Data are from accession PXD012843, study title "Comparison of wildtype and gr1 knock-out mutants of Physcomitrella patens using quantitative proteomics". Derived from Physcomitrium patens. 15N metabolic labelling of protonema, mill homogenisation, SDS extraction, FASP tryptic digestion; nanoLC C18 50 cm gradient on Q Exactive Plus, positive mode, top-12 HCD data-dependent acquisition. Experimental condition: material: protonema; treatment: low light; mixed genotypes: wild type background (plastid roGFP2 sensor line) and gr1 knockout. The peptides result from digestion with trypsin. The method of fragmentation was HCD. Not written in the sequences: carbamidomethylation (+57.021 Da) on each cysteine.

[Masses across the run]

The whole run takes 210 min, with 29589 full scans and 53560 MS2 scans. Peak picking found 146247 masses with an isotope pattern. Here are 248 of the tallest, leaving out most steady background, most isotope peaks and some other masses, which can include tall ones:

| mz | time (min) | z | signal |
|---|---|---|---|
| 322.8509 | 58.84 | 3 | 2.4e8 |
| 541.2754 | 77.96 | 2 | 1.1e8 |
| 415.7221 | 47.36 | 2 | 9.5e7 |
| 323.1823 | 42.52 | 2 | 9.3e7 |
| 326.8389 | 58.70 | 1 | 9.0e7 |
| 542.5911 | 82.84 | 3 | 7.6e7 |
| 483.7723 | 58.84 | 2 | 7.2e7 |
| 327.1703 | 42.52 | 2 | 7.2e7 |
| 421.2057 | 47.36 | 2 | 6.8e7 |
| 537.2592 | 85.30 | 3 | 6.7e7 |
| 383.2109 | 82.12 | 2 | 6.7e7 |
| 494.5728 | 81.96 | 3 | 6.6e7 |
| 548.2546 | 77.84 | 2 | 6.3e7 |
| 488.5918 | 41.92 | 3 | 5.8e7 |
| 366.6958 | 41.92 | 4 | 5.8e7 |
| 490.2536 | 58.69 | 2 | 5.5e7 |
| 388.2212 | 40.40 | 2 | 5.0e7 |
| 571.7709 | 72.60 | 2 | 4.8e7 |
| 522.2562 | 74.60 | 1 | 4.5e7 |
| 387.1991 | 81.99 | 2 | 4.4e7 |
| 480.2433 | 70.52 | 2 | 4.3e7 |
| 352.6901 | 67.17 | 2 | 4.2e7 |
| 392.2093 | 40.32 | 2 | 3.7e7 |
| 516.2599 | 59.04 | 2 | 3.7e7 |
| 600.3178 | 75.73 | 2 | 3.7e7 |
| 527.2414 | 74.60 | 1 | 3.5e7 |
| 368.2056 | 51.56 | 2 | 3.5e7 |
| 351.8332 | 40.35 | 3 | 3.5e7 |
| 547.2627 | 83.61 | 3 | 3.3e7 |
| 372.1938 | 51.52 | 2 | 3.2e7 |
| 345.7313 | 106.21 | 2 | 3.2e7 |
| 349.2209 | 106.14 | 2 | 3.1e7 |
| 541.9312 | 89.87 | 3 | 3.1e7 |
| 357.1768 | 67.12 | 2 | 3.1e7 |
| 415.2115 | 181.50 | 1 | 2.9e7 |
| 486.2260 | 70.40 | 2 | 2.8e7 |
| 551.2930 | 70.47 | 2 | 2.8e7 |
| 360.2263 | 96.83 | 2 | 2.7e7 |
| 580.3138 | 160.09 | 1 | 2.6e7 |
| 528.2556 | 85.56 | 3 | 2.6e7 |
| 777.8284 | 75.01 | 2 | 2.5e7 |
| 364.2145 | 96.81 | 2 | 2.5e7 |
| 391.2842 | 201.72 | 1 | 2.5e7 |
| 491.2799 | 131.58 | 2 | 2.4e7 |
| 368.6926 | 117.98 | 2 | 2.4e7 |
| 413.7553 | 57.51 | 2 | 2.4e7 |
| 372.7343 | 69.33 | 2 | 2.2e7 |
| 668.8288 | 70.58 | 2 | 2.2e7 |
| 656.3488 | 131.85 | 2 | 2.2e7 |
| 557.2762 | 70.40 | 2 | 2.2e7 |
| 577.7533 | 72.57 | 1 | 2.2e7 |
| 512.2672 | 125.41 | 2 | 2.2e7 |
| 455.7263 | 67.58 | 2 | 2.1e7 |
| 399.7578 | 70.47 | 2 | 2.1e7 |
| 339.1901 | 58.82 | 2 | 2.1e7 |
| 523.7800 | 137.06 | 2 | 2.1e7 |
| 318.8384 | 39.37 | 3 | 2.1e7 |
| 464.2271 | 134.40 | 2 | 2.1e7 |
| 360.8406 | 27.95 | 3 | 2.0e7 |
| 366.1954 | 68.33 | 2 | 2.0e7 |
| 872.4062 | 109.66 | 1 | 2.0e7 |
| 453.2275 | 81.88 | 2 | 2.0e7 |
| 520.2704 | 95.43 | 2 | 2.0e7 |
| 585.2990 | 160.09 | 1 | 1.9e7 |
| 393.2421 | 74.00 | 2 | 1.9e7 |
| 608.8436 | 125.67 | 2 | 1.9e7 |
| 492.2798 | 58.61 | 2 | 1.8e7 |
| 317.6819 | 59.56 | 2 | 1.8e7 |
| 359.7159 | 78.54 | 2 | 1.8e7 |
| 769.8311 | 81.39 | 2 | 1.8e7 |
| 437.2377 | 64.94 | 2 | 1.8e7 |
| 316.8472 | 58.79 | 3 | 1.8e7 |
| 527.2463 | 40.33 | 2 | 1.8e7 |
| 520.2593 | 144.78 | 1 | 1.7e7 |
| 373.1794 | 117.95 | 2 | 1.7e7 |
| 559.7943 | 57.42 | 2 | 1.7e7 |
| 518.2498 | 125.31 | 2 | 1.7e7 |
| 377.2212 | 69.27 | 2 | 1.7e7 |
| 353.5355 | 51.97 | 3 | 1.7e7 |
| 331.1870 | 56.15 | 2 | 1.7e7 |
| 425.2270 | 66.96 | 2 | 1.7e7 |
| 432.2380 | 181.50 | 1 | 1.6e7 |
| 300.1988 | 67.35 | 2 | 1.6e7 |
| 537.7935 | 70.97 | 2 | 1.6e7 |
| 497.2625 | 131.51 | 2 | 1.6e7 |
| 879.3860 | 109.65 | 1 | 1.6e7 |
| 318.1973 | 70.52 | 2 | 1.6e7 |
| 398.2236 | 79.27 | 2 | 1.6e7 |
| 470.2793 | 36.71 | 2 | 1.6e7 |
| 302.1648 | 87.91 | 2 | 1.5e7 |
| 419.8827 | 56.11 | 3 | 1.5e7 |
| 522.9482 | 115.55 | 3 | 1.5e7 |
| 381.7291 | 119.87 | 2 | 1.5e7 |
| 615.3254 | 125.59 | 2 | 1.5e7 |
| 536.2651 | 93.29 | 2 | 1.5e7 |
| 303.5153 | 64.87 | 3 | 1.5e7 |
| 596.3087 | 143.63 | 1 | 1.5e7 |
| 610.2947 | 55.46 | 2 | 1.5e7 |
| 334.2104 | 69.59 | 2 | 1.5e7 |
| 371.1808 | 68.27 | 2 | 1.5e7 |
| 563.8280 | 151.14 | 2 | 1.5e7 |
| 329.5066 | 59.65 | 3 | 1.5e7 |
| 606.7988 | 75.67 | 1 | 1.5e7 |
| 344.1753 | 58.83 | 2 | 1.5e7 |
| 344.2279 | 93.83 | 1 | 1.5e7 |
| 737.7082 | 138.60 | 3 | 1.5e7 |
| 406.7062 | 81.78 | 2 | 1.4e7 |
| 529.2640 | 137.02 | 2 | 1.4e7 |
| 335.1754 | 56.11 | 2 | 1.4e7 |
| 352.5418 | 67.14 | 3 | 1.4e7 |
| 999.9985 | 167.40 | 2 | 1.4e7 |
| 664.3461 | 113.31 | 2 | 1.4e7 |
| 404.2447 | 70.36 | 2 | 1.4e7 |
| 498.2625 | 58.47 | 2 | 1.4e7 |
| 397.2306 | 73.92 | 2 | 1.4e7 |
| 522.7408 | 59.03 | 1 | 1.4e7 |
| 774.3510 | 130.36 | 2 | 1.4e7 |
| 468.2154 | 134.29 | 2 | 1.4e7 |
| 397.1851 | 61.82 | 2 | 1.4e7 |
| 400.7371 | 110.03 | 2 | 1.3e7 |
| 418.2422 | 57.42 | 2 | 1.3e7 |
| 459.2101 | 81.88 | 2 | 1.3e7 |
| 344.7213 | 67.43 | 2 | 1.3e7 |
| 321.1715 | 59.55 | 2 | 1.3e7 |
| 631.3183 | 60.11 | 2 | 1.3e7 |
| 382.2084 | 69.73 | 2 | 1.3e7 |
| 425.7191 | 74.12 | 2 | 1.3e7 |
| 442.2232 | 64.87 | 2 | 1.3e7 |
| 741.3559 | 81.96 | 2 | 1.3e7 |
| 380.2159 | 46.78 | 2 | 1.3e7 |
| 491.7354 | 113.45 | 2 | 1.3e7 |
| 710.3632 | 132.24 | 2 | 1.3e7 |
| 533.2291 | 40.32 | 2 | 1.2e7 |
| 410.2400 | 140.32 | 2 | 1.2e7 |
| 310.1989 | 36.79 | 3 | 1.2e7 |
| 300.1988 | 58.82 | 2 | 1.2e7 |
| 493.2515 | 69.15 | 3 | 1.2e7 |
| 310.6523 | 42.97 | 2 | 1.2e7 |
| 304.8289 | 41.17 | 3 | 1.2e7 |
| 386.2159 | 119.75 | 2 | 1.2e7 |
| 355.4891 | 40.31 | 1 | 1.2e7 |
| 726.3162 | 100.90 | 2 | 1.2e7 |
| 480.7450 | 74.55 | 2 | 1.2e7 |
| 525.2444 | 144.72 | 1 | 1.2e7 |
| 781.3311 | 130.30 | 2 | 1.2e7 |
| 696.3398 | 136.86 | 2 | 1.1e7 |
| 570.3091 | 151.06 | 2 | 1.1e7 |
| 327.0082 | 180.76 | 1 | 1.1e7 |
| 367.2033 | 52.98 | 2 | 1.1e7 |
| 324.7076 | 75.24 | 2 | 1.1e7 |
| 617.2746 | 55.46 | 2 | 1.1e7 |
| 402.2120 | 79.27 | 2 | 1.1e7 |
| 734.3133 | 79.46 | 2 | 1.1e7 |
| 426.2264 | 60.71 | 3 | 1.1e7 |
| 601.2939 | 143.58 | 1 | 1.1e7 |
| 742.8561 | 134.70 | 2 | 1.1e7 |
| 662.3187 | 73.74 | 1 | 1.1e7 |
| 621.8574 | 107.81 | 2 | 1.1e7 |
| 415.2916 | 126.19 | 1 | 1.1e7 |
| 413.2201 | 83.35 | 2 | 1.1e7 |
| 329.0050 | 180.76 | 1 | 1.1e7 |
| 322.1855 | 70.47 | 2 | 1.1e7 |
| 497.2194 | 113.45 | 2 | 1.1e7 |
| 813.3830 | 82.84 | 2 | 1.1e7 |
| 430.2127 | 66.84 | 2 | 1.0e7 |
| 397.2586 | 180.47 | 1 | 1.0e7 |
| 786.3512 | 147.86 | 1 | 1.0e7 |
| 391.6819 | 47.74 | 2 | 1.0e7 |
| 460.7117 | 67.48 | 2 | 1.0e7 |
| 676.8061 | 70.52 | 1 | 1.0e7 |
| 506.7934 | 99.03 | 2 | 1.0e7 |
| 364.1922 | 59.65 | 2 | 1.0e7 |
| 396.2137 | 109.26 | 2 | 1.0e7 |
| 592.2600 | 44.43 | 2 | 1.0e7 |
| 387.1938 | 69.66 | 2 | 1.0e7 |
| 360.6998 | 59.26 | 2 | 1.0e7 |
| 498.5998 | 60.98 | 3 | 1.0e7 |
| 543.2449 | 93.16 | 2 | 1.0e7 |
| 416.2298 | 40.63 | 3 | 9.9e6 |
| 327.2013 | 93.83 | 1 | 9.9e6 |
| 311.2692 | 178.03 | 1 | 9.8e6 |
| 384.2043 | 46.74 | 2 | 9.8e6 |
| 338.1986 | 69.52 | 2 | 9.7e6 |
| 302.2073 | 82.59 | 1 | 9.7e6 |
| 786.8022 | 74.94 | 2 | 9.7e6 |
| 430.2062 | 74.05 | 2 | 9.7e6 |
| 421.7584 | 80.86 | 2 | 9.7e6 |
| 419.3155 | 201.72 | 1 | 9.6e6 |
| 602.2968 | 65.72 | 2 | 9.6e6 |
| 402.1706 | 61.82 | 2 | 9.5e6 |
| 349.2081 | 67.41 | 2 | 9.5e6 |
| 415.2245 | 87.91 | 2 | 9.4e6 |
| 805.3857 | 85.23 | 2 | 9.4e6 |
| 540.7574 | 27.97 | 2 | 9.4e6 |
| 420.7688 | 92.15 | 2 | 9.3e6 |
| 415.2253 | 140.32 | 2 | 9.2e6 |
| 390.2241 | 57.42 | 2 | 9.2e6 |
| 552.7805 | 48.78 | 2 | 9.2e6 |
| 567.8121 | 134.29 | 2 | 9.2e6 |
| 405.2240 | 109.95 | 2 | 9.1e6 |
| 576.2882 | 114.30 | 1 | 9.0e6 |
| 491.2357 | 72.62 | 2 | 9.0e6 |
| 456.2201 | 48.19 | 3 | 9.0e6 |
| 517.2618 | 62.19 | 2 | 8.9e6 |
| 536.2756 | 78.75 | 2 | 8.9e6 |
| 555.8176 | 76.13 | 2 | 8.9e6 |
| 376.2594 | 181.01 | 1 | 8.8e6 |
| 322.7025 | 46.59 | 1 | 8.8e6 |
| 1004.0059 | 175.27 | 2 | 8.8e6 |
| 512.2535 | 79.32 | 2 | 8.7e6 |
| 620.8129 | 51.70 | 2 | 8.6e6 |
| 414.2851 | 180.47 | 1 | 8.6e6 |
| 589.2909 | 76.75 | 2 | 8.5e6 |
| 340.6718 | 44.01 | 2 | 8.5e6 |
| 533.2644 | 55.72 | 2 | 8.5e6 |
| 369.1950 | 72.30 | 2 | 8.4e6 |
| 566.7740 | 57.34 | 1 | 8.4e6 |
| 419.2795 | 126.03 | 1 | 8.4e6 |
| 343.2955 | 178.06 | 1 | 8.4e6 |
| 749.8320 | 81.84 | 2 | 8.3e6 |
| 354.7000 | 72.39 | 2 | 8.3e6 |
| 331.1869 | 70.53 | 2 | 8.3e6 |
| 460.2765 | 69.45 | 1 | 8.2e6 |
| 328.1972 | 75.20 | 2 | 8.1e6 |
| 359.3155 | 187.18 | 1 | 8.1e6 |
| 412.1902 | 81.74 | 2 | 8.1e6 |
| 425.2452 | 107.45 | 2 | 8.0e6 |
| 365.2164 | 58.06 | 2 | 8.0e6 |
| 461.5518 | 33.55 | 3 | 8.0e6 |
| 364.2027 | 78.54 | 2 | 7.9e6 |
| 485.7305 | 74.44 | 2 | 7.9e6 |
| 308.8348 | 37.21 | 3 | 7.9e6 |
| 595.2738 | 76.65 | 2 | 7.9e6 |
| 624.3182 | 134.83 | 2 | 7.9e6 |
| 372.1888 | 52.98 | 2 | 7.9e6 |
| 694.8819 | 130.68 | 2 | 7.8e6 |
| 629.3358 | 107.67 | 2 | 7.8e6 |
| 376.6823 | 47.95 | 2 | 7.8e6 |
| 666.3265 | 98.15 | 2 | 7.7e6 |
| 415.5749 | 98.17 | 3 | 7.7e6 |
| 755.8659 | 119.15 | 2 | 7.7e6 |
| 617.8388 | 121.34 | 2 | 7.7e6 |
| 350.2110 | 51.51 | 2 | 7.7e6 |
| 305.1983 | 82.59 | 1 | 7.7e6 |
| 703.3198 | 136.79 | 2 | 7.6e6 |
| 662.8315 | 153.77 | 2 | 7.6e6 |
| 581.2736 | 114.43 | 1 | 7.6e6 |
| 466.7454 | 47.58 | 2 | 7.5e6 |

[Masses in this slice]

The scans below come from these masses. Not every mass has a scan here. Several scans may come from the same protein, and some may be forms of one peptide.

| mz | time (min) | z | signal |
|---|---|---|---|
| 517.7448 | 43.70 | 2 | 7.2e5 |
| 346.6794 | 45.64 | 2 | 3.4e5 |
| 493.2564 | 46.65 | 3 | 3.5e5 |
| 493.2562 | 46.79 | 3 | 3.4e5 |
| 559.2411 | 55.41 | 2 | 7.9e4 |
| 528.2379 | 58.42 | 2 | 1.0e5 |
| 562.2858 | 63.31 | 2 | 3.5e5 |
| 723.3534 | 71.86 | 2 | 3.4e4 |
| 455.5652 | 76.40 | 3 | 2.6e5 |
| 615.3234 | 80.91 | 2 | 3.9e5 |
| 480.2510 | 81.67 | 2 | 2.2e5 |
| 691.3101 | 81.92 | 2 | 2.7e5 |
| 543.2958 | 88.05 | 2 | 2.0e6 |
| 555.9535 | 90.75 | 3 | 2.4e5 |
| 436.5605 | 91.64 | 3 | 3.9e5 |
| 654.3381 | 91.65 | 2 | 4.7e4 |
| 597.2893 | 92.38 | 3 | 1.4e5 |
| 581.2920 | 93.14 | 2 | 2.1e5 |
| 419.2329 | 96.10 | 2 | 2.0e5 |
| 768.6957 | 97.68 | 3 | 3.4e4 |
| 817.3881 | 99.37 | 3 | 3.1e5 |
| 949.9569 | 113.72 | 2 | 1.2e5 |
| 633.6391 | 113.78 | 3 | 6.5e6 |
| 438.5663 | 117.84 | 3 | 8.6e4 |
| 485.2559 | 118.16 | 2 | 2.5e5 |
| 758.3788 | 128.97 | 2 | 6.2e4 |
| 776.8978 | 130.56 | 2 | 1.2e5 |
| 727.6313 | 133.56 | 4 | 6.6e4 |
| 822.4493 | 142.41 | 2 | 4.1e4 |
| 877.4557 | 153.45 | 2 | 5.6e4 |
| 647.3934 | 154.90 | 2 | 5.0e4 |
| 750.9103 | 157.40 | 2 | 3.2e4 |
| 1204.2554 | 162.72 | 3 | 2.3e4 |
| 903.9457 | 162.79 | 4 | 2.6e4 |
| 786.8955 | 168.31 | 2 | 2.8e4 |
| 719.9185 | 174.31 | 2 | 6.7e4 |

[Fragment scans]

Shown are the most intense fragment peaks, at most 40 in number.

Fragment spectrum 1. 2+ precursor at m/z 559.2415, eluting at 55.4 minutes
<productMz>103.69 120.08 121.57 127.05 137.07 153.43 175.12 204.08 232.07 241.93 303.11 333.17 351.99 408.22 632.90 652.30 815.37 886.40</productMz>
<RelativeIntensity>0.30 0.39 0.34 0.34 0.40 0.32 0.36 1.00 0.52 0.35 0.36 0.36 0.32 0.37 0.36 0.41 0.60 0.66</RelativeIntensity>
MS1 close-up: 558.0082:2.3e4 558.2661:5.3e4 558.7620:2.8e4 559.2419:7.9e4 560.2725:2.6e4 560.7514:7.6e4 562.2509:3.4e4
ID: CAAYYDAGAR
Conf.: 90%
From: Fructose-bisphosphate aldolase (LOC112286803, A9SKS8)
Fragment assignments: a2 204.08; y8 886.40; y7 815.37; b2 232.07; y6 652.30; b3 303.11; y1 175.12

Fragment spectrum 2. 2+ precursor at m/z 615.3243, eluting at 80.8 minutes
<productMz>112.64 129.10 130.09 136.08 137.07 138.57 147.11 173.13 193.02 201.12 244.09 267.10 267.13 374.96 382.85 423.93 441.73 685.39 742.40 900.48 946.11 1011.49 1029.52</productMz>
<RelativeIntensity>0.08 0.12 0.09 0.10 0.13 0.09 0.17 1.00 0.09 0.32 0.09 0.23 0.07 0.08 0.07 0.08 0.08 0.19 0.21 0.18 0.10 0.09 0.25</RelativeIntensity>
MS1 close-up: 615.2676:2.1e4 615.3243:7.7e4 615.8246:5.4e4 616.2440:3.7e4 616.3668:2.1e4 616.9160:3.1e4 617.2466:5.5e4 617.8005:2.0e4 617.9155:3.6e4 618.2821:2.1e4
ID: SIEGTGPDGGIVK
Conf.: 90%
From: Acetyltransferase component of pyruvate dehydrogenase complex (LOC112286355, A0A2K1K3I3)
Fragment assignments: a2 173.13; b2 201.12; y11 1029.52; y8 742.40; y7 685.39; y10 900.48; y1 147.11; y1-H2O 129.10; y11-H2O 1011.49; y1-NH3 130.09; y10-H2O^2 441.73

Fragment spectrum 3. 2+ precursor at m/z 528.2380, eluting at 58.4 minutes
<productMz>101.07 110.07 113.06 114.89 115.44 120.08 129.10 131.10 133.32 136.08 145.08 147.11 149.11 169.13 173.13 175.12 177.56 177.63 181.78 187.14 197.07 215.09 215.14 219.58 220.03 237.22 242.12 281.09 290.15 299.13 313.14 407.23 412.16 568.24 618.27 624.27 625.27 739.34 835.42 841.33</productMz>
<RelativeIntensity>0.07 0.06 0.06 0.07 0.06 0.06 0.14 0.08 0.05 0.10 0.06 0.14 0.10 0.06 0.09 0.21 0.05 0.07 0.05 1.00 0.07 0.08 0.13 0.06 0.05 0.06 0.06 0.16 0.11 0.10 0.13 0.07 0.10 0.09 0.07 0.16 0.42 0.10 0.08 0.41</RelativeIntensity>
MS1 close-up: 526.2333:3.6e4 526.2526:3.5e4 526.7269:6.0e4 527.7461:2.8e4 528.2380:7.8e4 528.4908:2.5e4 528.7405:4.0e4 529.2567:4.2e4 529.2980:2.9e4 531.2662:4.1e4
ID: TLGTDYDDR
Conf.: 98%
From: Prohibitin (LOC112285744, A9U1A6)
Fragment assignments: a2 187.14; y7 841.33; y1 175.12; b2 215.14; y2 290.15; Imm-Y 136.08; y7-H2O^2 412.16; y4 568.24

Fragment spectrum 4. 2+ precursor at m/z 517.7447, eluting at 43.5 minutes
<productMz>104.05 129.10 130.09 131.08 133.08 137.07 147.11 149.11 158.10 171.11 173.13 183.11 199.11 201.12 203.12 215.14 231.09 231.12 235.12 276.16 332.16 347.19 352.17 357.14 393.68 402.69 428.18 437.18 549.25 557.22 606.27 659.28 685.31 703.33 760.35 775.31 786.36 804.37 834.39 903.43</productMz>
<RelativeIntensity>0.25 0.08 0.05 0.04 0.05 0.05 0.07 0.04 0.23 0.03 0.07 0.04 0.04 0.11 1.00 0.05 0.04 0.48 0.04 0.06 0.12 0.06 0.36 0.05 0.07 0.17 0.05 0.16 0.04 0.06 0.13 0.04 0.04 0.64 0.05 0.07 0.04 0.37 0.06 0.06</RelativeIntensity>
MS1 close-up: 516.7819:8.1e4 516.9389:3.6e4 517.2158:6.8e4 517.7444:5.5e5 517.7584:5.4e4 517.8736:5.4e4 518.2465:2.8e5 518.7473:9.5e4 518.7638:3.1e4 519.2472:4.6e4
ID: MVTPGSDAEK
Conf.: 99%
From: Fructose-bisphosphate aldolase (LOC112286803, A9SKS8)
Fragment assignments: a2 203.12; y7 703.33; b2 231.12; y8 804.37; y7^2 352.17; Imm-M 104.05; y8^2 402.69; y6 606.27; b3 332.16; int VT 201.12; y1-H2O 129.10; int VT-CO 173.13; y1 147.11; y8-H2O^2 393.68; int PGSDAE 557.22; y3 347.19; y9 903.43; int PGSDA 428.18; int PGSD 357.14; y1-NH3 130.09; int TP 199.11; y5 549.25; y7-H2O 685.31; y8-H2O 786.36; int VT-H2O 183.11; int TP-CO 171.11

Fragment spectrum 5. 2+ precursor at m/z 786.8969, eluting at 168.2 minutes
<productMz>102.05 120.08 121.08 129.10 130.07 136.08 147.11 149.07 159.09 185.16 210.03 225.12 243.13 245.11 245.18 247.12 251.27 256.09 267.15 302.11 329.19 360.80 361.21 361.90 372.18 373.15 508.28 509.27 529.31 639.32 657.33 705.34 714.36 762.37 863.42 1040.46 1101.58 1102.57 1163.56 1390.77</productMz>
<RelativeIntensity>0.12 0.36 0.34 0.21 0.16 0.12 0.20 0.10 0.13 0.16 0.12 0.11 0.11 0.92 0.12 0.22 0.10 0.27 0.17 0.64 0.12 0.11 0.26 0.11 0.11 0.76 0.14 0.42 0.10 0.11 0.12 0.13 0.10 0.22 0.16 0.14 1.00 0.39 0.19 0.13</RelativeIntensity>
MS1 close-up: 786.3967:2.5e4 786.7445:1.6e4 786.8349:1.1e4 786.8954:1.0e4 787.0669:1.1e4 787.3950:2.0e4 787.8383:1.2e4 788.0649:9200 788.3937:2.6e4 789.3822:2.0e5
ID: DWAVPGDVFGTVPGR
Conf.: 45%
From: thioredoxin-dependent peroxiredoxin (PHYPA_002718, A0A2K1L1M3), if the peptide is right
Fragment assignments: y11 1101.58; b3 373.15; b2 302.11; Imm-F 120.08; Imm-W 159.09; y3 329.19; y5 529.31

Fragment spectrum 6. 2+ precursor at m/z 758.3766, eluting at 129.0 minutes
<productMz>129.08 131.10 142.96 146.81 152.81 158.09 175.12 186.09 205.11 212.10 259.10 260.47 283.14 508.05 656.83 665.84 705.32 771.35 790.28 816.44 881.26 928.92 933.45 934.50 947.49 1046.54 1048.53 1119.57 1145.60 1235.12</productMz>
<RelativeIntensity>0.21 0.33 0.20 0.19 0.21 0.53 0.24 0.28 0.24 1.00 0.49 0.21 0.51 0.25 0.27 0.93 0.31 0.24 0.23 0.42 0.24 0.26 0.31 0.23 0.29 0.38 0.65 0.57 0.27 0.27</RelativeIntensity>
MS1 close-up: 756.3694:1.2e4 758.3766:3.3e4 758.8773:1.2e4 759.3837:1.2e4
ID: NAPNATMEAVEGAIK
Conf.: 90%
From: Alpha-amylase (LOC112290588, A0A2K1JML3)
Fragment assignments: int PN 212.10; y13^2 665.84; y10 1048.53; y11 1119.57; a2 158.09; b3 283.14; y8 816.44; y9 947.49; b2 186.09; y13-H2O^2 656.83

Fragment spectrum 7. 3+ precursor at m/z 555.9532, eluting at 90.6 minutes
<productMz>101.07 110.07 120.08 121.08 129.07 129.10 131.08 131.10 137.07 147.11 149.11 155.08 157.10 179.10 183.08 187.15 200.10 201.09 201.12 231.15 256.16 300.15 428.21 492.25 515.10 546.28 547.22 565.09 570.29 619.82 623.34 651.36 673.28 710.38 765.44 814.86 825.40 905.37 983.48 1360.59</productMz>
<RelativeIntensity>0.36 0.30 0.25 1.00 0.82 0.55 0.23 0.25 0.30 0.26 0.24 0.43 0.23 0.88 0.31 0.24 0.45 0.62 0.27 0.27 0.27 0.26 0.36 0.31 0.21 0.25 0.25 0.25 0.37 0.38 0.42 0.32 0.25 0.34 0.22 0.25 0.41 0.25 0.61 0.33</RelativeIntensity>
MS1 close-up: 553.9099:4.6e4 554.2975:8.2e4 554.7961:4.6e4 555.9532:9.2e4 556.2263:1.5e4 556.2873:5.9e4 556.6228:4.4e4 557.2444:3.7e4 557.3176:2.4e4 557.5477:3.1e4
ID: AGAEVVGVSADSPELHK
Conf.: 99%
From: thioredoxin-dependent peroxiredoxin (PHYPA_002718, A0A2K1L1M3)
Fragment assignments: b2 129.07; y9 983.48; y1-H2O 129.10; b3 200.10; y5 623.34; y7 825.40; y12^2 619.82; y11^2 570.29; a2 101.07; b5 428.21; y6 710.38; y9^2 492.25; Imm-H 110.07; int VVG 256.16; int AEV 300.15; y1 147.11

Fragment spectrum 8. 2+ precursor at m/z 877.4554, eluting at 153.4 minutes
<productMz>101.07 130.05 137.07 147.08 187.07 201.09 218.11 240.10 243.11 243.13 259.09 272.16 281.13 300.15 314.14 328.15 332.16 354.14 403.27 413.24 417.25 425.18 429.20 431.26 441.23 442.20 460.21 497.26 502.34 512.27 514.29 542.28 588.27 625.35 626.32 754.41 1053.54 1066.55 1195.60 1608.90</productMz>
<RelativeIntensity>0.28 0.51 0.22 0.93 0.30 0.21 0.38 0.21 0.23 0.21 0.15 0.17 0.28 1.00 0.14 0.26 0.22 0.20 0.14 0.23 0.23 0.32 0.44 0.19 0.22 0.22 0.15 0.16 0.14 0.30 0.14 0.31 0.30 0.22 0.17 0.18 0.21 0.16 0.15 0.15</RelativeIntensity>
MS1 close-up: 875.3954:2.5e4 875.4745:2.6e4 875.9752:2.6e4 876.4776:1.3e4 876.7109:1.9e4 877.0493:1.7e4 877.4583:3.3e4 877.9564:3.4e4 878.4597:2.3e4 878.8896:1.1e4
ID: IGELEPTELAIQQNAQ
Conf.: 99%
From: Fructose-bisphosphate aldolase (LOC112286803, A9SKS8)
Fragment assignments: b3 300.15; y1 147.08; y1-NH3 130.05; int GELE 429.20; y2 218.11; b5 542.28; int PTELA 512.27; y5 588.27; int GE 187.07; Imm-Q 101.07; int EPT 328.15; b4 413.24; int QN 243.11; int LEPT 441.23; y3 332.16; y4-H2O 442.20; int PTELAI 625.35; int EL 243.13; y2-NH3 201.09; b10 1053.54; a3 272.16; y11-NH3 1195.60; y4 460.21; a5 514.29; y3-H2O 314.14

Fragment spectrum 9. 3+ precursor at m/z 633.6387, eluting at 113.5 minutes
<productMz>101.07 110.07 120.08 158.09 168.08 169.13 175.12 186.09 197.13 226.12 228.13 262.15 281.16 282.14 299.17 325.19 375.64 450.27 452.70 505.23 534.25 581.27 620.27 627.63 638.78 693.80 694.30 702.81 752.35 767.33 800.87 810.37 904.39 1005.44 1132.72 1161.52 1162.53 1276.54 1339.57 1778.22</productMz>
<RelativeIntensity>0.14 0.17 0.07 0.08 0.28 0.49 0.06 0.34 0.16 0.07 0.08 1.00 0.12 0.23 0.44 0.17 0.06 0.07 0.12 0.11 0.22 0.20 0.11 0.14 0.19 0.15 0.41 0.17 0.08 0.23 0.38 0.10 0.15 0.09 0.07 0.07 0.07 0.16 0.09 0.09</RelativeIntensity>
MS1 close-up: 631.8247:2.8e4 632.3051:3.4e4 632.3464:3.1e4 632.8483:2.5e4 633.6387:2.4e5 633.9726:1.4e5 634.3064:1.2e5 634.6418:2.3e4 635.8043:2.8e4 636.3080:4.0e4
ID: QGLPVQN[+0.9840]GVTHFDAGDSR
Conf.: 99%
From: Photosystem I reaction center subunit V, chloroplastic (LOC112292701, A0A2K1JC42)
Fragment assignments: y2 262.15; int PV-CO 169.13; b3 299.17; y13-NH3^2 694.30; y15^2 800.87; b2 186.09; b2-H2O 168.08; y7 767.33; b3-NH3 282.14; y15^3 534.25; y11^2 581.27; y12^2 638.78; y13^2 702.81; Imm-H 110.07; int PVQ 325.19; int PV 197.13; y12 1276.54; y8 904.39; y13-H2O^2 693.80; parent-H2O^3 627.63; a1 101.07; b3-H2O 281.16; y8^2 452.70; y6 620.27; y5 505.23; b16-H2O^2 810.37; y9 1005.44; y14^2 752.35; a2 158.09; int VQ 228.13; Imm-F 120.08; y11+i 1162.53; y11 1161.52; y1 175.12

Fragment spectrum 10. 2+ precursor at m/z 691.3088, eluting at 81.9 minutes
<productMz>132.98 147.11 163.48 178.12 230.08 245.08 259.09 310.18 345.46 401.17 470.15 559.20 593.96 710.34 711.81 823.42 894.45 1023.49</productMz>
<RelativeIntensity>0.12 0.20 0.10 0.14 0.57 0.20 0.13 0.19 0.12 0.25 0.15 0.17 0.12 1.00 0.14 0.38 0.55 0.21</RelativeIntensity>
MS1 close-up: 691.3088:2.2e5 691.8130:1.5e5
ID: GGDEEALPTSDYK
Conf.: 99%
From: Maltose excess protein 1-like, chloroplastic (LOC112283555, A0A2K1KG93)
Fragment assignments: y6 710.34; b3 230.08; y8 894.45; y7 823.42; int PTSD 401.17; y9 1023.49; int DE 245.08; y1 147.11; y2 310.18; b6 559.20; b5-H2O 470.15; int EE 259.09

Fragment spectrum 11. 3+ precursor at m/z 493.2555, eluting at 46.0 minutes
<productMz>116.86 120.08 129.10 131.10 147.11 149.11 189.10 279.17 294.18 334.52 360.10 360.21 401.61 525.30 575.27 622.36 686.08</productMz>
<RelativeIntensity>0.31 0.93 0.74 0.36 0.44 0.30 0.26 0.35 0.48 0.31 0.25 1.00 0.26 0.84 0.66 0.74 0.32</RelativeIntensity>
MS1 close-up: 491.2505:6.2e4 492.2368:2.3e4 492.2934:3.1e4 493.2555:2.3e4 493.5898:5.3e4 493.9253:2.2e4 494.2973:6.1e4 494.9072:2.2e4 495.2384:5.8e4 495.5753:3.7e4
ID: KEESTPSPPPPPSK
Conf.: 90%
From: Acetyltransferase component of pyruvate dehydrogenase complex (LOC112286355, A0A2K1K3I3)
Fragment assignments: y7^2 360.21; y5 525.30; y1-H2O 129.10; y6 622.36; b5 575.27; y1 147.11

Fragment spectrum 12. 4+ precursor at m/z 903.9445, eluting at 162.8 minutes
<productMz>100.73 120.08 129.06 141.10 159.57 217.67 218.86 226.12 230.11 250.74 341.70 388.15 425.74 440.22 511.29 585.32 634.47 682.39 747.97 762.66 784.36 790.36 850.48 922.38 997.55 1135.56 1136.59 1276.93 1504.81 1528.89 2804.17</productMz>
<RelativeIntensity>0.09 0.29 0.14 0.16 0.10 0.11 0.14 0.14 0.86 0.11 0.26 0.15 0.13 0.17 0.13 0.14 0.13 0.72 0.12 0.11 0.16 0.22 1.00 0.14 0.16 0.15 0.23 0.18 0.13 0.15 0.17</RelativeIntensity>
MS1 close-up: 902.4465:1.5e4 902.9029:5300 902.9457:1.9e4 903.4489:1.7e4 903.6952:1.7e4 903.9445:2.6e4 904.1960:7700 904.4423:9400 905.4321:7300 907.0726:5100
ID: AGSTSLSASTAVTGDNFLATDCTFVNTAPAPPGGAVGK with an M+2 precursor
Conf.: 60%
From: Pectinesterase (LOC112277422, A0A2K1IDP0), if the peptide is right
Fragment assignments: y10 850.48; y8 682.39; Imm-F 120.08; y8^2 341.70; y13 1136.59; int TGDN 388.15; b2 129.06; y7 585.32; y10^2 425.74

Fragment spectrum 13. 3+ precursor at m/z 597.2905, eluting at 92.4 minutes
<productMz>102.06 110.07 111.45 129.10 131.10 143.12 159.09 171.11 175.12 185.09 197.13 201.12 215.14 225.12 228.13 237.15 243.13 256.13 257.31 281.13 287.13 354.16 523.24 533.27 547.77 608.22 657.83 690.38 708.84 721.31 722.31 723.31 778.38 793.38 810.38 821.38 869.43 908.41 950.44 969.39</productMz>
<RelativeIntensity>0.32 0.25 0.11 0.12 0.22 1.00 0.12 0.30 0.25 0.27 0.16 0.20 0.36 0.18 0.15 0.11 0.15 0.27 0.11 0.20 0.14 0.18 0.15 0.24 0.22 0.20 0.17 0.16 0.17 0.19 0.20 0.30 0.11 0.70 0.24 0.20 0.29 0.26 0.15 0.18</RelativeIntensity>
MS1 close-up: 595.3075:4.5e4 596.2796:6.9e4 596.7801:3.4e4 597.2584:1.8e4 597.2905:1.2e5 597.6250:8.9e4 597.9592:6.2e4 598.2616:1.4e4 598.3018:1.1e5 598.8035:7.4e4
ID: GLGM[+15.9949]TVVAHDPYASAER
Conf.: 99%
From: D-3-phosphoglycerate dehydrogenase (LOC112288750, A0A2K1JUU3)
Fragment assignments: a2 143.12; y7 793.38; Imm-E 102.06; b2 171.11; y8 908.41; y1 175.12; Imm-H 110.07; y15^2 810.38; y5 533.27; b11^2 547.77; int TV 201.12; y12^2 657.83; y9^2 523.24; b3 228.13; y15-CH4SO^2 778.38

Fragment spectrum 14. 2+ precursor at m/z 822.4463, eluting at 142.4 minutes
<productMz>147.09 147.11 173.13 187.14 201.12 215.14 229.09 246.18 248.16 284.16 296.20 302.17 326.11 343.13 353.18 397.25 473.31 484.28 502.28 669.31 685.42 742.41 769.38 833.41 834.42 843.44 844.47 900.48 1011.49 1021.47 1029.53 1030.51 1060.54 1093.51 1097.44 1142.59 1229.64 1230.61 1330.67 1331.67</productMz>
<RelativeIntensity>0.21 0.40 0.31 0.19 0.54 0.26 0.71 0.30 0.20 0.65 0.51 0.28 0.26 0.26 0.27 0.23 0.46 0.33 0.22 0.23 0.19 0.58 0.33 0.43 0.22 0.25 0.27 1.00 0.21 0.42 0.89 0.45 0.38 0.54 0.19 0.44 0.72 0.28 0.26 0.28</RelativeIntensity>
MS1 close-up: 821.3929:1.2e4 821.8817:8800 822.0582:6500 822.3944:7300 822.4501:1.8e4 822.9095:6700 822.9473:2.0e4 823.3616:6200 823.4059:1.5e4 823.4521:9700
Compared with scan 2, the neutral mass is about 414.24 Da heavier. Recurring here: scan 2's y1, y8, y10 and y11.
ID: LSLTSIEGTGPDGGIVK
Conf.: 99%
From: Acetyltransferase component of pyruvate dehydrogenase complex (LOC112286355, A0A2K1K3I3)
Fragment assignments: y10 900.48; y11 1029.53; y13 1229.64; int SLT-H2O 284.16; y8 742.41; b2 201.12; b3-H2O 296.20; y5 473.31; y12 1142.59; y1 147.11; b5-H2O 484.28; a2 173.13; y2 246.18; y14+i 1331.67; int SLT 302.17; int LT 215.14; y14 1330.67; y9 843.44; b4-H2O 397.25; b5 502.28; y11-H2O 1011.49; int LT-CO 187.14

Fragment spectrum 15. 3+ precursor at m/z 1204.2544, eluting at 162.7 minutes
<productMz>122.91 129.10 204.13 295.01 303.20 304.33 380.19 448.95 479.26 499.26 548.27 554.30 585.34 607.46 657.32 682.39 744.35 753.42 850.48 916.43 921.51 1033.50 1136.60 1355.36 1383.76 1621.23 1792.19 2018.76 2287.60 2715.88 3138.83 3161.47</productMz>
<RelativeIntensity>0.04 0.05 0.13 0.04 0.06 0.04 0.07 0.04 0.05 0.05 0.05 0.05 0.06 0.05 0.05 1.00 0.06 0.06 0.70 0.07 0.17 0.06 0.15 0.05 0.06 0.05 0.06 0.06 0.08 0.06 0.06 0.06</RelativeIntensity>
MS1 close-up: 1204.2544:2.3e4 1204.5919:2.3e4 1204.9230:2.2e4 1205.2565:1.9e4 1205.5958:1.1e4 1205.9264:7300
ID: AGSTSLSASTAVTGDNFLATDCTFVNTAPAPPGGAVGK
Conf.: 60%
From: Pectinesterase (LOC112277422, A0A2K1IDP0), if the peptide is right
Fragment assignments: y8 682.39; y10 850.48; y11 921.51; y13 1136.60; y2 204.13; int PPGGA 380.19; b11-H2O 916.43; y7 585.34; b9-H2O 744.35; y9 753.42; y3 303.20; int PPGGAV 479.26; y1-H2O 129.10; b6-H2O 499.26; b8-H2O 657.32

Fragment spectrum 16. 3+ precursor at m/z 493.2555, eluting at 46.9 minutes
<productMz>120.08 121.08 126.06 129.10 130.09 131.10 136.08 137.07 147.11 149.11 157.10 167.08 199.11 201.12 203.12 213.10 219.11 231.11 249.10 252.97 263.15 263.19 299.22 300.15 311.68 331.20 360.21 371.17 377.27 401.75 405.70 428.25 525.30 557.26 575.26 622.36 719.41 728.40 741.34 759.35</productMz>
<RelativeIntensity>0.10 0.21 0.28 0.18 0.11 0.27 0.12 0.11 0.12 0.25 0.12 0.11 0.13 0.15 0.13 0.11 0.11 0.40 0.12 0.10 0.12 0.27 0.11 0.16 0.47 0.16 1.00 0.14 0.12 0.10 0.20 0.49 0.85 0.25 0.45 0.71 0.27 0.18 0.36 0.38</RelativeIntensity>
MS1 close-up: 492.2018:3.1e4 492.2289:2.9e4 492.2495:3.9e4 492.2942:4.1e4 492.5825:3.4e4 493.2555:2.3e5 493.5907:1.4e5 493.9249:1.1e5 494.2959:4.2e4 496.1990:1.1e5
The same precursor as scan 11. Recurring here: that scan's b5, y1, y5, y6 and y7^2.
ID: KEESTPSPPPPPSK
Conf.: 99%
From: Acetyltransferase component of pyruvate dehydrogenase complex (LOC112286355, A0A2K1K3I3)
Fragment assignments: y7^2 360.21; y5 525.30; y6 622.36; y4 428.25; y6^2 311.68; b5 575.26; b7 759.35; b7-H2O 741.34; y7 719.41; b5-H2O 557.26; y1-H2O 129.10; y3 331.20; b7-H2O^2 371.17; int TP 199.11; y5^2 263.15; y3-H2O^2 157.10; y1 147.11; y1-NH3 130.09

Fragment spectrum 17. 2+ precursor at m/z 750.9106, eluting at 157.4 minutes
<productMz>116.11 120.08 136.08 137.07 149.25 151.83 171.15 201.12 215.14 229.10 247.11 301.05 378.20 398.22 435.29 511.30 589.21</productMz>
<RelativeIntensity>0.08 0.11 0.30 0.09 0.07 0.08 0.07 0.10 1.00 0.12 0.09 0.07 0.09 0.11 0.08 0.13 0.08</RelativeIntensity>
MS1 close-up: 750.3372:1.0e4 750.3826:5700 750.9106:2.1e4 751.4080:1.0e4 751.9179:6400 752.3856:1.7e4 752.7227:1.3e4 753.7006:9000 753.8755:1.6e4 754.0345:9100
ID: FLHIIESSPVYPV
Conf.: 85%
From: phenylalanine--tRNA ligase (LOC112272883, A0A2K1IY99)
Fragment assignments: y2 215.14; Imm-Y 136.08; b4 511.30; Imm-F 120.08; b3 398.22; y3 378.20

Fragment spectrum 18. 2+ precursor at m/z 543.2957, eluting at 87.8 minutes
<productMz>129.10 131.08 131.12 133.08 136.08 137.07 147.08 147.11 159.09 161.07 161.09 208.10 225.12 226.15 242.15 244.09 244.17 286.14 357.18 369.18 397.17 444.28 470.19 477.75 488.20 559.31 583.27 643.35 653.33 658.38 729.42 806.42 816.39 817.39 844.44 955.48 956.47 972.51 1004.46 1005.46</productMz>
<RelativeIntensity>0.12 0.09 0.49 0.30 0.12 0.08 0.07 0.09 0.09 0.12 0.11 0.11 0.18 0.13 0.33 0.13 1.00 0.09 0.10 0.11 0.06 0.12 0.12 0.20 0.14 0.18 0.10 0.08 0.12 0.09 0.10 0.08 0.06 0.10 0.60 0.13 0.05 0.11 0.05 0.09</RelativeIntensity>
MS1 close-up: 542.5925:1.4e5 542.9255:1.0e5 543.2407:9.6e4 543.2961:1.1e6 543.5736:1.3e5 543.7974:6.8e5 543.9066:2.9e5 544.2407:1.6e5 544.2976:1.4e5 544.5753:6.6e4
ID: IQDAVDSIPK
Conf.: 99%
From: Pectinesterase (LOC112277422, A0A2K1IDP0)
Fragment assignments: y2 244.17; y8 844.44; b2 242.15; y9-H2O^2 477.75; b2-NH3 225.12; y5 559.31; y9-NH3 955.48; int QD 244.09; y2-H2O 226.15; y1-H2O 129.10; y4 444.28; y9 972.51; b3 357.18; y7 729.42; y1 147.11; y6 658.38; int DAV 286.14

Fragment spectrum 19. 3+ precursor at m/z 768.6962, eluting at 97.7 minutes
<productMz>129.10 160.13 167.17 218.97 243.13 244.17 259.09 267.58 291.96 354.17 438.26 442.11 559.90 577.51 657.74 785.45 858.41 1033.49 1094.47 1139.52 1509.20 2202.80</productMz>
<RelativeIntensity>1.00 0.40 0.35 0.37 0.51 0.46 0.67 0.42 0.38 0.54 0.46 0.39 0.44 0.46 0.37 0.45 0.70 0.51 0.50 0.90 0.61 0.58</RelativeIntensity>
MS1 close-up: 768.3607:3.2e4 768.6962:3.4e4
ID: EELESIGDYKPSGGGGDSSPPPK with an M+1 precursor
Conf.: 60%
From: Acetyltransferase component of pyruvate dehydrogenase complex (LOC112286355, A0A2K1K3I3), if the peptide is right
Fragment assignments: y1-H2O 129.10; y13 1139.52; y18^2 858.41; b2 259.09; b3-H2O 354.17; y4 438.26; y2 244.17

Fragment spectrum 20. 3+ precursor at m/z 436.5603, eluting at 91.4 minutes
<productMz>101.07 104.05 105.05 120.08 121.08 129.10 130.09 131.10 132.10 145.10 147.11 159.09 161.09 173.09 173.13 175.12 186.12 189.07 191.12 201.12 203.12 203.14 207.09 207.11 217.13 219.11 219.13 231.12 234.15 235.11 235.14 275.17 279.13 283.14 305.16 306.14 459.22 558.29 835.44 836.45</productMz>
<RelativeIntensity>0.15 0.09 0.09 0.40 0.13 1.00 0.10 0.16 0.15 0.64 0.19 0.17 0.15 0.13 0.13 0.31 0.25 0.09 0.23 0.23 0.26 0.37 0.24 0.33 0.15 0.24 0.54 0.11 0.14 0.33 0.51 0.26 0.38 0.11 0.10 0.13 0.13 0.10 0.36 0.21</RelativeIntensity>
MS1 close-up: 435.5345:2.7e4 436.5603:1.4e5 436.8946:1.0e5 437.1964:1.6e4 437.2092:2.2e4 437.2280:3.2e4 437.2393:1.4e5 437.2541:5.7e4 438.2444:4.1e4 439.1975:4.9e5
ID: TADGKPFVDVMK
Conf.: 90%
From: Fructose-bisphosphate aldolase (LOC112286803, A9SKS8)
Fragment assignments: y1-H2O 129.10; a2 145.10; Imm-F 120.08; y7 835.44; y1 147.11; b2 173.09; y1-NH3 130.09; Imm-M 104.05

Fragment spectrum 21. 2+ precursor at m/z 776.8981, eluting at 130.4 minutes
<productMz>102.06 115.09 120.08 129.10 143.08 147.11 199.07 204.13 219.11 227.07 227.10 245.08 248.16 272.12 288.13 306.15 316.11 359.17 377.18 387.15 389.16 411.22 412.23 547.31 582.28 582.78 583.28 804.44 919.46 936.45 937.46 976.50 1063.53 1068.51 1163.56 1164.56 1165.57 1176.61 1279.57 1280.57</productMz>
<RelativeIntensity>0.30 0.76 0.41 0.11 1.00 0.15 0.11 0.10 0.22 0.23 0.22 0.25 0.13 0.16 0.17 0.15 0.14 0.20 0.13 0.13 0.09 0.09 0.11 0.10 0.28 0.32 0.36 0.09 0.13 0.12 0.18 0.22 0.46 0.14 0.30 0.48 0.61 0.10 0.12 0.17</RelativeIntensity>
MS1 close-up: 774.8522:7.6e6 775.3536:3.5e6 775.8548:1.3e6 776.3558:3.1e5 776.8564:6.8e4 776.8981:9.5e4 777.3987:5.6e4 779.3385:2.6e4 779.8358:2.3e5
ID: FASAISGN[+0.9840]GSITLEGK
Conf.: 98%
From: D-3-phosphoglycerate dehydrogenase (LOC112288750, A0A2K1JUU3)
Fragment assignments: y11 1063.53; Imm-F 120.08; Imm-E 102.06; y10 976.50; b2 219.11; b4-H2O 359.17; b3-H2O 288.13; b3 306.15; y1 147.11; b4 377.18; y9 919.46; y1-H2O 129.10; y2 204.13; y12 1176.61; y5 547.31; y8 804.44

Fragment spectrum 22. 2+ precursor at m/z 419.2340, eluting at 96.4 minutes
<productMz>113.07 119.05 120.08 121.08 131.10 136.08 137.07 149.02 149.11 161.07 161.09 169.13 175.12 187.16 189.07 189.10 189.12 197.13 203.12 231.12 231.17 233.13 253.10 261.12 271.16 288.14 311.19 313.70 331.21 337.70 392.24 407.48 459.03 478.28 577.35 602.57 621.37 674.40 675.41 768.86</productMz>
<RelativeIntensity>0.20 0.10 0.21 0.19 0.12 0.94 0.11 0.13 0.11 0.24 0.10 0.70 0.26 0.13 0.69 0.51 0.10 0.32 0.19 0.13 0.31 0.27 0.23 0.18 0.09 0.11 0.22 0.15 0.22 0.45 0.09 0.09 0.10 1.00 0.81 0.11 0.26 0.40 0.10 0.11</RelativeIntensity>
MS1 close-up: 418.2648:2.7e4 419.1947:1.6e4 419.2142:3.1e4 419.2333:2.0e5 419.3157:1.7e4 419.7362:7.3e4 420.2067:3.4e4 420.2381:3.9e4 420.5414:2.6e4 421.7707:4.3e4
ID: YPVFVGR
Conf.: 99%
From: Peroxidase (LOC112280888, A0A2K1KPP8)
Fragment assignments: y4 478.28; Imm-Y 136.08; y5 577.35; int PV-CO 169.13; y6^2 337.70; y6 674.40; int PV 197.13; a2 233.13; y1 175.12; y3 331.21; Imm-F 120.08; b2 261.12

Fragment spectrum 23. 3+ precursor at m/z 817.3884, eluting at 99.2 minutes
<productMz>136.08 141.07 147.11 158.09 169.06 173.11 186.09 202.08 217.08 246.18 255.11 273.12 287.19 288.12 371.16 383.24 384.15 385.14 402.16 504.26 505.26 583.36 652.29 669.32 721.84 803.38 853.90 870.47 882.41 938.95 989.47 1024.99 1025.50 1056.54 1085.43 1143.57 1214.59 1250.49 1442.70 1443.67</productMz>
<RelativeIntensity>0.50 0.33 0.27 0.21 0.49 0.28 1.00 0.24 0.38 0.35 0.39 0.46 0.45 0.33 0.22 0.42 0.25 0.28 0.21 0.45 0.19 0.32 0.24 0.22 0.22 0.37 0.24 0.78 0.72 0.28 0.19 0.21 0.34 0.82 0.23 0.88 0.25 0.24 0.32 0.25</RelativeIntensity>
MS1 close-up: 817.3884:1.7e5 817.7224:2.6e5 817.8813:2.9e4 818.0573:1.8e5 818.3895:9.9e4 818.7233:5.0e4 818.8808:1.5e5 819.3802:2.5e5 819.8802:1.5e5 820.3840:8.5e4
ID: ANSEATLGTYGGNASGEGTESLHVK
Conf.: 99%
From: Fructose-bisphosphate aldolase (LOC112286803, A9SKS8)
Fragment assignments: b2 186.09; y11 1143.57; y10 1056.54; y8 870.47; y18^2 882.41; Imm-Y 136.08; b2-NH3 169.06; b3 273.12; y3 383.24; b3-H2O 255.11; int SE 217.08; y16^2 803.38; y2 246.18; y21^2+i 1025.50; int SEA 288.12; y15 1442.70; y5 583.36; y19^2 938.95; b4-NH3 385.14; y1 147.11; b4-H2O 384.15; y12 1214.59; y17^2 853.90; int NS 202.08; b7-H2O 669.32; y15^2 721.84; a2 158.09; y21^2 1024.99; b4 402.16; y20^2 989.47

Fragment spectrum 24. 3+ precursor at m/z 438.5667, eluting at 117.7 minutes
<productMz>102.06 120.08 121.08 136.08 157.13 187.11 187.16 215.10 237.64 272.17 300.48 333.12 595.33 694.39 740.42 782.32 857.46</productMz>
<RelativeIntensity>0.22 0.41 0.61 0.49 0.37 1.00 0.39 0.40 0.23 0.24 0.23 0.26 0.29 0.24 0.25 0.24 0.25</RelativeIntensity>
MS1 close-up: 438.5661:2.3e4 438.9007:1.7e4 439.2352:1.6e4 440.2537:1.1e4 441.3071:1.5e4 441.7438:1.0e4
ID: DVIEYVVSHPR
Conf.: 99%
From: Acyl carrier protein (LOC112276321, A9SPQ9)
Fragment assignments: a2 187.11; Imm-Y 136.08; b2 215.10; y5 595.33; y7 857.46; y2 272.17; Imm-E 102.06

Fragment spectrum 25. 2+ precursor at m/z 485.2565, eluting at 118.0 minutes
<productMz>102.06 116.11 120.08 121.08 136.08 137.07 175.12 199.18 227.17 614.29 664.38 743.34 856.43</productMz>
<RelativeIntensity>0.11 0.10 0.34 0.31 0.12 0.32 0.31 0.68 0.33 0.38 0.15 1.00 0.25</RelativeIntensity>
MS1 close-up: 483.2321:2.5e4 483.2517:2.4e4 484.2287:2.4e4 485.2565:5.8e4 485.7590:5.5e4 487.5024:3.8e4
ID: LLEFYER
Conf.: 99%
From: NADH dehydrogenase [ubiquinone] iron-sulfur protein 2 (nad7, Q9G6N7)
Fragment assignments: y5 743.34; a2 199.18; y4 614.29; Imm-F 120.08; b2 227.17; y1 175.12; y6 856.43; Imm-Y 136.08; Imm-E 102.06

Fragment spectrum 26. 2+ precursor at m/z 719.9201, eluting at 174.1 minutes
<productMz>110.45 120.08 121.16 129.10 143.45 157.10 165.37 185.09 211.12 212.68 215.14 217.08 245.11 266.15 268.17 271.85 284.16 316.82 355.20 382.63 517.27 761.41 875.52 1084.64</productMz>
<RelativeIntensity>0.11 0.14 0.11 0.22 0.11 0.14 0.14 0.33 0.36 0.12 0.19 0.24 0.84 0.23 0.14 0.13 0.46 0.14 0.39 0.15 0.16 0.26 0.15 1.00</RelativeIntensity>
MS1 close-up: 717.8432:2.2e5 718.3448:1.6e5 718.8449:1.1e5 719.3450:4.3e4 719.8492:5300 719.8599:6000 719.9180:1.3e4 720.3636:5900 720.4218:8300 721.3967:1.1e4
ID: SPVAPLIELVTGSR
Conf.: 90%
From: Maltose excess protein 1-like, chloroplastic (LOC112283555, A0A2K1KG93)
Fragment assignments: y10 1084.64; b3 284.16; b4 355.20; b2 185.09; y7 761.41; b3-H2O 266.15; int PVA 268.17; a2 157.10

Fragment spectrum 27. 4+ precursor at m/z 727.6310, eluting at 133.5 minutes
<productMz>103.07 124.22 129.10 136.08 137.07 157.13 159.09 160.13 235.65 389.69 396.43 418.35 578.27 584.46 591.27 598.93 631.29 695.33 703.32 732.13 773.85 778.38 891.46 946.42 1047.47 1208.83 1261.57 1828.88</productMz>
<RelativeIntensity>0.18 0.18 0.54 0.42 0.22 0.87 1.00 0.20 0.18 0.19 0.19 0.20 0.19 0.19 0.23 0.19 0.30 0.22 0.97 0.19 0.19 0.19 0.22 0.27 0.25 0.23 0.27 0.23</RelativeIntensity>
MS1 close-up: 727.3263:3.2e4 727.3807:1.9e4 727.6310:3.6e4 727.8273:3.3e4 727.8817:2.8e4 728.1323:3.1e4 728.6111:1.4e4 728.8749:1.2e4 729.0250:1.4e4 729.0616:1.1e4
ID: ALNDQHVLLEGTLLKPNM[+15.9949]VTPGSDAEK with an M+1 precursor
Conf.: 60%
From: Fructose-bisphosphate aldolase (LOC112286803, A9SKS8), if the peptide is right
Fragment assignments: y7 703.32; a2 157.13; y1-H2O 129.10; y12^2 631.29; y12 1261.57; y13^2 695.33; b8 891.46; b7 778.38; b7^2 389.69

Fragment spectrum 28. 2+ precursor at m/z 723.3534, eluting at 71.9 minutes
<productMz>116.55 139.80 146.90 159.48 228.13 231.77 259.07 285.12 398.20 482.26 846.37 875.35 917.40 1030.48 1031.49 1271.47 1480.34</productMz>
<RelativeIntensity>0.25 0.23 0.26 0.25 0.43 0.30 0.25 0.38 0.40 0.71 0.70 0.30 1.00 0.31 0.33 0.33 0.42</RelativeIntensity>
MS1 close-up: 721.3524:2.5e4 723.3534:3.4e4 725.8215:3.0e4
ID: INSTLAGDDDTPAR
Conf.: 90%
From: DUF1995 domain-containing protein (LOC112283317, A0A2K1L9G0)
Fragment assignments: y9 917.40; y8 846.37; b2 228.13; b4-H2O 398.20; y10+i 1031.49; y10 1030.48

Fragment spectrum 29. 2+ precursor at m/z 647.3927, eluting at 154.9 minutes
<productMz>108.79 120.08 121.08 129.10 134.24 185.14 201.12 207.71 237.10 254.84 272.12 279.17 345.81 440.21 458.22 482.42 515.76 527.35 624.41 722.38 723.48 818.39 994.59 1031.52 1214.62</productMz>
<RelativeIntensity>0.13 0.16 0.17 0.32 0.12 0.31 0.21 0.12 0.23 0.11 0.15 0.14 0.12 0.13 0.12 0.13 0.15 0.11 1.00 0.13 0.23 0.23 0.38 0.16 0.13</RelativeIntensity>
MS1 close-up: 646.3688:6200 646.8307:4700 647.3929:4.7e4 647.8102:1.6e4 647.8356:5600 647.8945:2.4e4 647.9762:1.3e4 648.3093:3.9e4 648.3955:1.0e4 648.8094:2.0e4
ID: ISVGDVVPPIGLK
Conf.: 90%
From: thioredoxin-dependent peroxiredoxin (PHYPA_002718, A0A2K1L1M3)
Fragment assignments: y6 624.41; y10 994.59; y1-H2O 129.10; y7 723.48; b2 201.12; int VGD 272.12; y5 527.35

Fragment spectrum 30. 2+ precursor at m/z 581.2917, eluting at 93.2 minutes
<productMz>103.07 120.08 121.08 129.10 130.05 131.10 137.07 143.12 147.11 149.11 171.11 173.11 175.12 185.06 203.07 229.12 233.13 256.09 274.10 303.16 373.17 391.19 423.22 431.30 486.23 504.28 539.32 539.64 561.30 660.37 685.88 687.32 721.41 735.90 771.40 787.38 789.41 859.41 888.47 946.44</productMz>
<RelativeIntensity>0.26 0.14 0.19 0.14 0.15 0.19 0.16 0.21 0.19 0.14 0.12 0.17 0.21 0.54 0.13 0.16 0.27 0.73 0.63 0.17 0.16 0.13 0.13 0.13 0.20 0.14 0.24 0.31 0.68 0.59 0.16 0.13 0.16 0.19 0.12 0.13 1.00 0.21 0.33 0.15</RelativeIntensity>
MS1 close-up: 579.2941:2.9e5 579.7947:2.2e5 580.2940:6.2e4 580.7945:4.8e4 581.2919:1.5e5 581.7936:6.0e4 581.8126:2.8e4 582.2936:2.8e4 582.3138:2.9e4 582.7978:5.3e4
ID: DSAVEVGLSER
Conf.: 99%
From: Peroxidase (LOC112280888, A0A2K1KPP8)
Fragment assignments: y7 789.41; b3-H2O 256.09; y5 561.30; b3 274.10; y6 660.37; b2-H2O 185.06; y8 888.47; y1 175.12; int AV-CO 143.12; b4 373.17; int VE 229.12; y4 504.28; y3 391.19; b2 203.07; b8 771.40; int AV 171.11

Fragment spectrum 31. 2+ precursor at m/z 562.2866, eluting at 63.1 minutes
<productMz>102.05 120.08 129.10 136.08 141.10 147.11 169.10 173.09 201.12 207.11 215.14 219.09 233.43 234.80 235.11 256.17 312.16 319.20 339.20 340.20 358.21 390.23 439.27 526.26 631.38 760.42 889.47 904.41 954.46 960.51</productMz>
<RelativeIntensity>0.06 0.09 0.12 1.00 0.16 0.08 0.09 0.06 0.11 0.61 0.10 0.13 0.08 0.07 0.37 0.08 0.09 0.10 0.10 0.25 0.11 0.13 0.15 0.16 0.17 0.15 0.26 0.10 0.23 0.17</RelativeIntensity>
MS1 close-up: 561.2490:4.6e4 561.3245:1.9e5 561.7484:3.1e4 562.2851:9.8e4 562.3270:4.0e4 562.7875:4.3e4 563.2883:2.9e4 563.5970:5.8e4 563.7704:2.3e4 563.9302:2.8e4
ID: YAEELQATAK
Conf.: 99%
From: Fructose-bisphosphate aldolase (LOC112286803, A9SKS8)
Fragment assignments: Imm-Y 136.08; a2 207.11; b2 235.11; y8 889.47; y6 631.38; y9 960.51; y7 760.42; y4 390.23; y1-H2O 129.10; y2-NH3 201.12; y3 319.20; y1 147.11; int AT 173.09; Imm-E 102.05

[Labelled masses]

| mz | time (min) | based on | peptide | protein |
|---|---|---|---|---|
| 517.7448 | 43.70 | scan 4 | MVTPGSDAEK | Fructose-bisphosphate aldolase (A9SKS8) |
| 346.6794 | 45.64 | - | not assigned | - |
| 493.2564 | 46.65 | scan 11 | KEESTPSPPPPPSK | Acetyltransferase component of pyruvate dehydrogenase complex (A0A2K1K3I3) |
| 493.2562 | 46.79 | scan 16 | KEESTPSPPPPPSK | Acetyltransferase component of pyruvate dehydrogenase complex (A0A2K1K3I3) |
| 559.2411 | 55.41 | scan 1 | CAAYYDAGAR | Fructose-bisphosphate aldolase (A9SKS8) |
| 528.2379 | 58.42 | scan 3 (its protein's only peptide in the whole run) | TLGTDYDDR | Prohibitin (A9U1A6) (rests on one peptide) |
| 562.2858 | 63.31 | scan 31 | YAEELQATAK | Fructose-bisphosphate aldolase (A9SKS8) |
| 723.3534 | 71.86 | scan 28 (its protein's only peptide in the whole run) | INSTLAGDDDTPAR | DUF1995 domain-containing protein (A0A2K1L9G0) (rests on one peptide) |
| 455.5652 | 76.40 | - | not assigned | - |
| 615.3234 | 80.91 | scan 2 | SIEGTGPDGGIVK | Acetyltransferase component of pyruvate dehydrogenase complex (A0A2K1K3I3) |
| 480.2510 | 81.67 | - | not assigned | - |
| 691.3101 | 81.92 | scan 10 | GGDEEALPTSDYK | Maltose excess protein 1-like, chloroplastic (A0A2K1KG93) |
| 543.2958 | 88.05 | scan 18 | IQDAVDSIPK | Pectinesterase (A0A2K1IDP0) |
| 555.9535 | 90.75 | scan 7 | AGAEVVGVSADSPELHK | thioredoxin-dependent peroxiredoxin (A0A2K1L1M3) |
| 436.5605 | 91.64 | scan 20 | TADGKPFVDVMK | Fructose-bisphosphate aldolase (A9SKS8) |
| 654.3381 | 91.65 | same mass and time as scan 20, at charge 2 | TADGKPFVDVMK | Fructose-bisphosphate aldolase (A9SKS8) |
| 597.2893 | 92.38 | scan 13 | GLGM[+15.9949]TVVAHDPYASAER | D-3-phosphoglycerate dehydrogenase (A0A2K1JUU3) |
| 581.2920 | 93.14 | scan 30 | DSAVEVGLSER | Peroxidase (A0A2K1KPP8) |
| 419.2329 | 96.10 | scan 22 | YPVFVGR | Peroxidase (A0A2K1KPP8) |
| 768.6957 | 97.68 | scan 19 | EELESIGDYKPSGGGGDSSPPPK with an M+1 precursor (uncertain) | Acetyltransferase component of pyruvate dehydrogenase complex (A0A2K1K3I3), if the peptide is right |
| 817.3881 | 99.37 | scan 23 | ANSEATLGTYGGNASGEGTESLHVK | Fructose-bisphosphate aldolase (A9SKS8) |
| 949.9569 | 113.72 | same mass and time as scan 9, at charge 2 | QGLPVQN[+0.9840]GVTHFDAGDSR | Photosystem I reaction center subunit V, chloroplastic (A0A2K1JC42) |
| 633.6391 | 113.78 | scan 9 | QGLPVQN[+0.9840]GVTHFDAGDSR | Photosystem I reaction center subunit V, chloroplastic (A0A2K1JC42) |
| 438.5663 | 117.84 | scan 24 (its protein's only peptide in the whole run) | DVIEYVVSHPR | Acyl carrier protein (A9SPQ9) (rests on one peptide) |
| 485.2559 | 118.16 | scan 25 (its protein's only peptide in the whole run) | LLEFYER | nad7 (rests on one peptide) |
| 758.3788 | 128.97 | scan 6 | NAPNATMEAVEGAIK | Alpha-amylase (A0A2K1JML3) |
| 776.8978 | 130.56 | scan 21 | FASAISGN[+0.9840]GSITLEGK | D-3-phosphoglycerate dehydrogenase (A0A2K1JUU3) |
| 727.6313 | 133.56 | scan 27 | ALNDQHVLLEGTLLKPNM[+15.9949]VTPGSDAEK with an M+1 precursor (uncertain) | Fructose-bisphosphate aldolase (A9SKS8), if the peptide is right |
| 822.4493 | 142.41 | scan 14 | LSLTSIEGTGPDGGIVK | Acetyltransferase component of pyruvate dehydrogenase complex (A0A2K1K3I3) |
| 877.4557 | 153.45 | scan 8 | IGELEPTELAIQQNAQ | Fructose-bisphosphate aldolase (A9SKS8) |
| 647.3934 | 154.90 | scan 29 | ISVGDVVPPIGLK | thioredoxin-dependent peroxiredoxin (A0A2K1L1M3) |
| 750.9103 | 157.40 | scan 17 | FLHIIESSPVYPV | phenylalanine--tRNA ligase (A0A2K1IY99) |
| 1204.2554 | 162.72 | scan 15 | AGSTSLSASTAVTGDNFLATDCTFVNTAPAPPGGAVGK (uncertain) | Pectinesterase (A0A2K1IDP0), if the peptide is right |
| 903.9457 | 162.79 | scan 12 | AGSTSLSASTAVTGDNFLATDCTFVNTAPAPPGGAVGK with an M+2 precursor (uncertain) | Pectinesterase (A0A2K1IDP0), if the peptide is right |
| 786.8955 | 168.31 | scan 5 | DWAVPGDVFGTVPGR (only a guess) | thioredoxin-dependent peroxiredoxin (A0A2K1L1M3), if the peptide is right |
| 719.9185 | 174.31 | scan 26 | SPVAPLIELVTGSR | Maltose excess protein 1-like, chloroplastic (A0A2K1KG93) |

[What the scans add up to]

- Scans 1, 4, 8, 20, 23 and 31: 6 peptides of Fructose-bisphosphate aldolase (LOC112286803, A9SKS8). These scans cover residues 8-17, 83-94, 130-139, 149-164, 228-237 and 328-352 of its 356 residues. Scan 27 may belong here too.
- Scans 2, 11, 14 and 16: 3 peptides of Acetyltransferase component of pyruvate dehydrogenase complex (LOC112286355, A0A2K1K3I3). These scans cover residues 202-215 and 256-272 of its 549 residues. Scan 19 may belong here too.
- Scans 7 and 29: 2 peptides of thioredoxin-dependent peroxiredoxin (PHYPA_002718, A0A2K1L1M3). These scans cover residues 117-129 and 176-192 of its 263 residues. Scan 5 may belong here too.
- Scans 10 and 26: 2 peptides of Maltose excess protein 1-like, chloroplastic (LOC112283555, A0A2K1KG93). These scans cover residues 97-109 and 412-425 of its 427 residues.
- Scans 13 and 21: 2 peptides of D-3-phosphoglycerate dehydrogenase (LOC112288750, A0A2K1JUU3). These scans cover residues 263-279 and 534-549 of its 645 residues.
- Scans 22 and 30: 2 peptides of Peroxidase (LOC112280888, A0A2K1KPP8). These scans cover residues 144-161 of its 340 residues.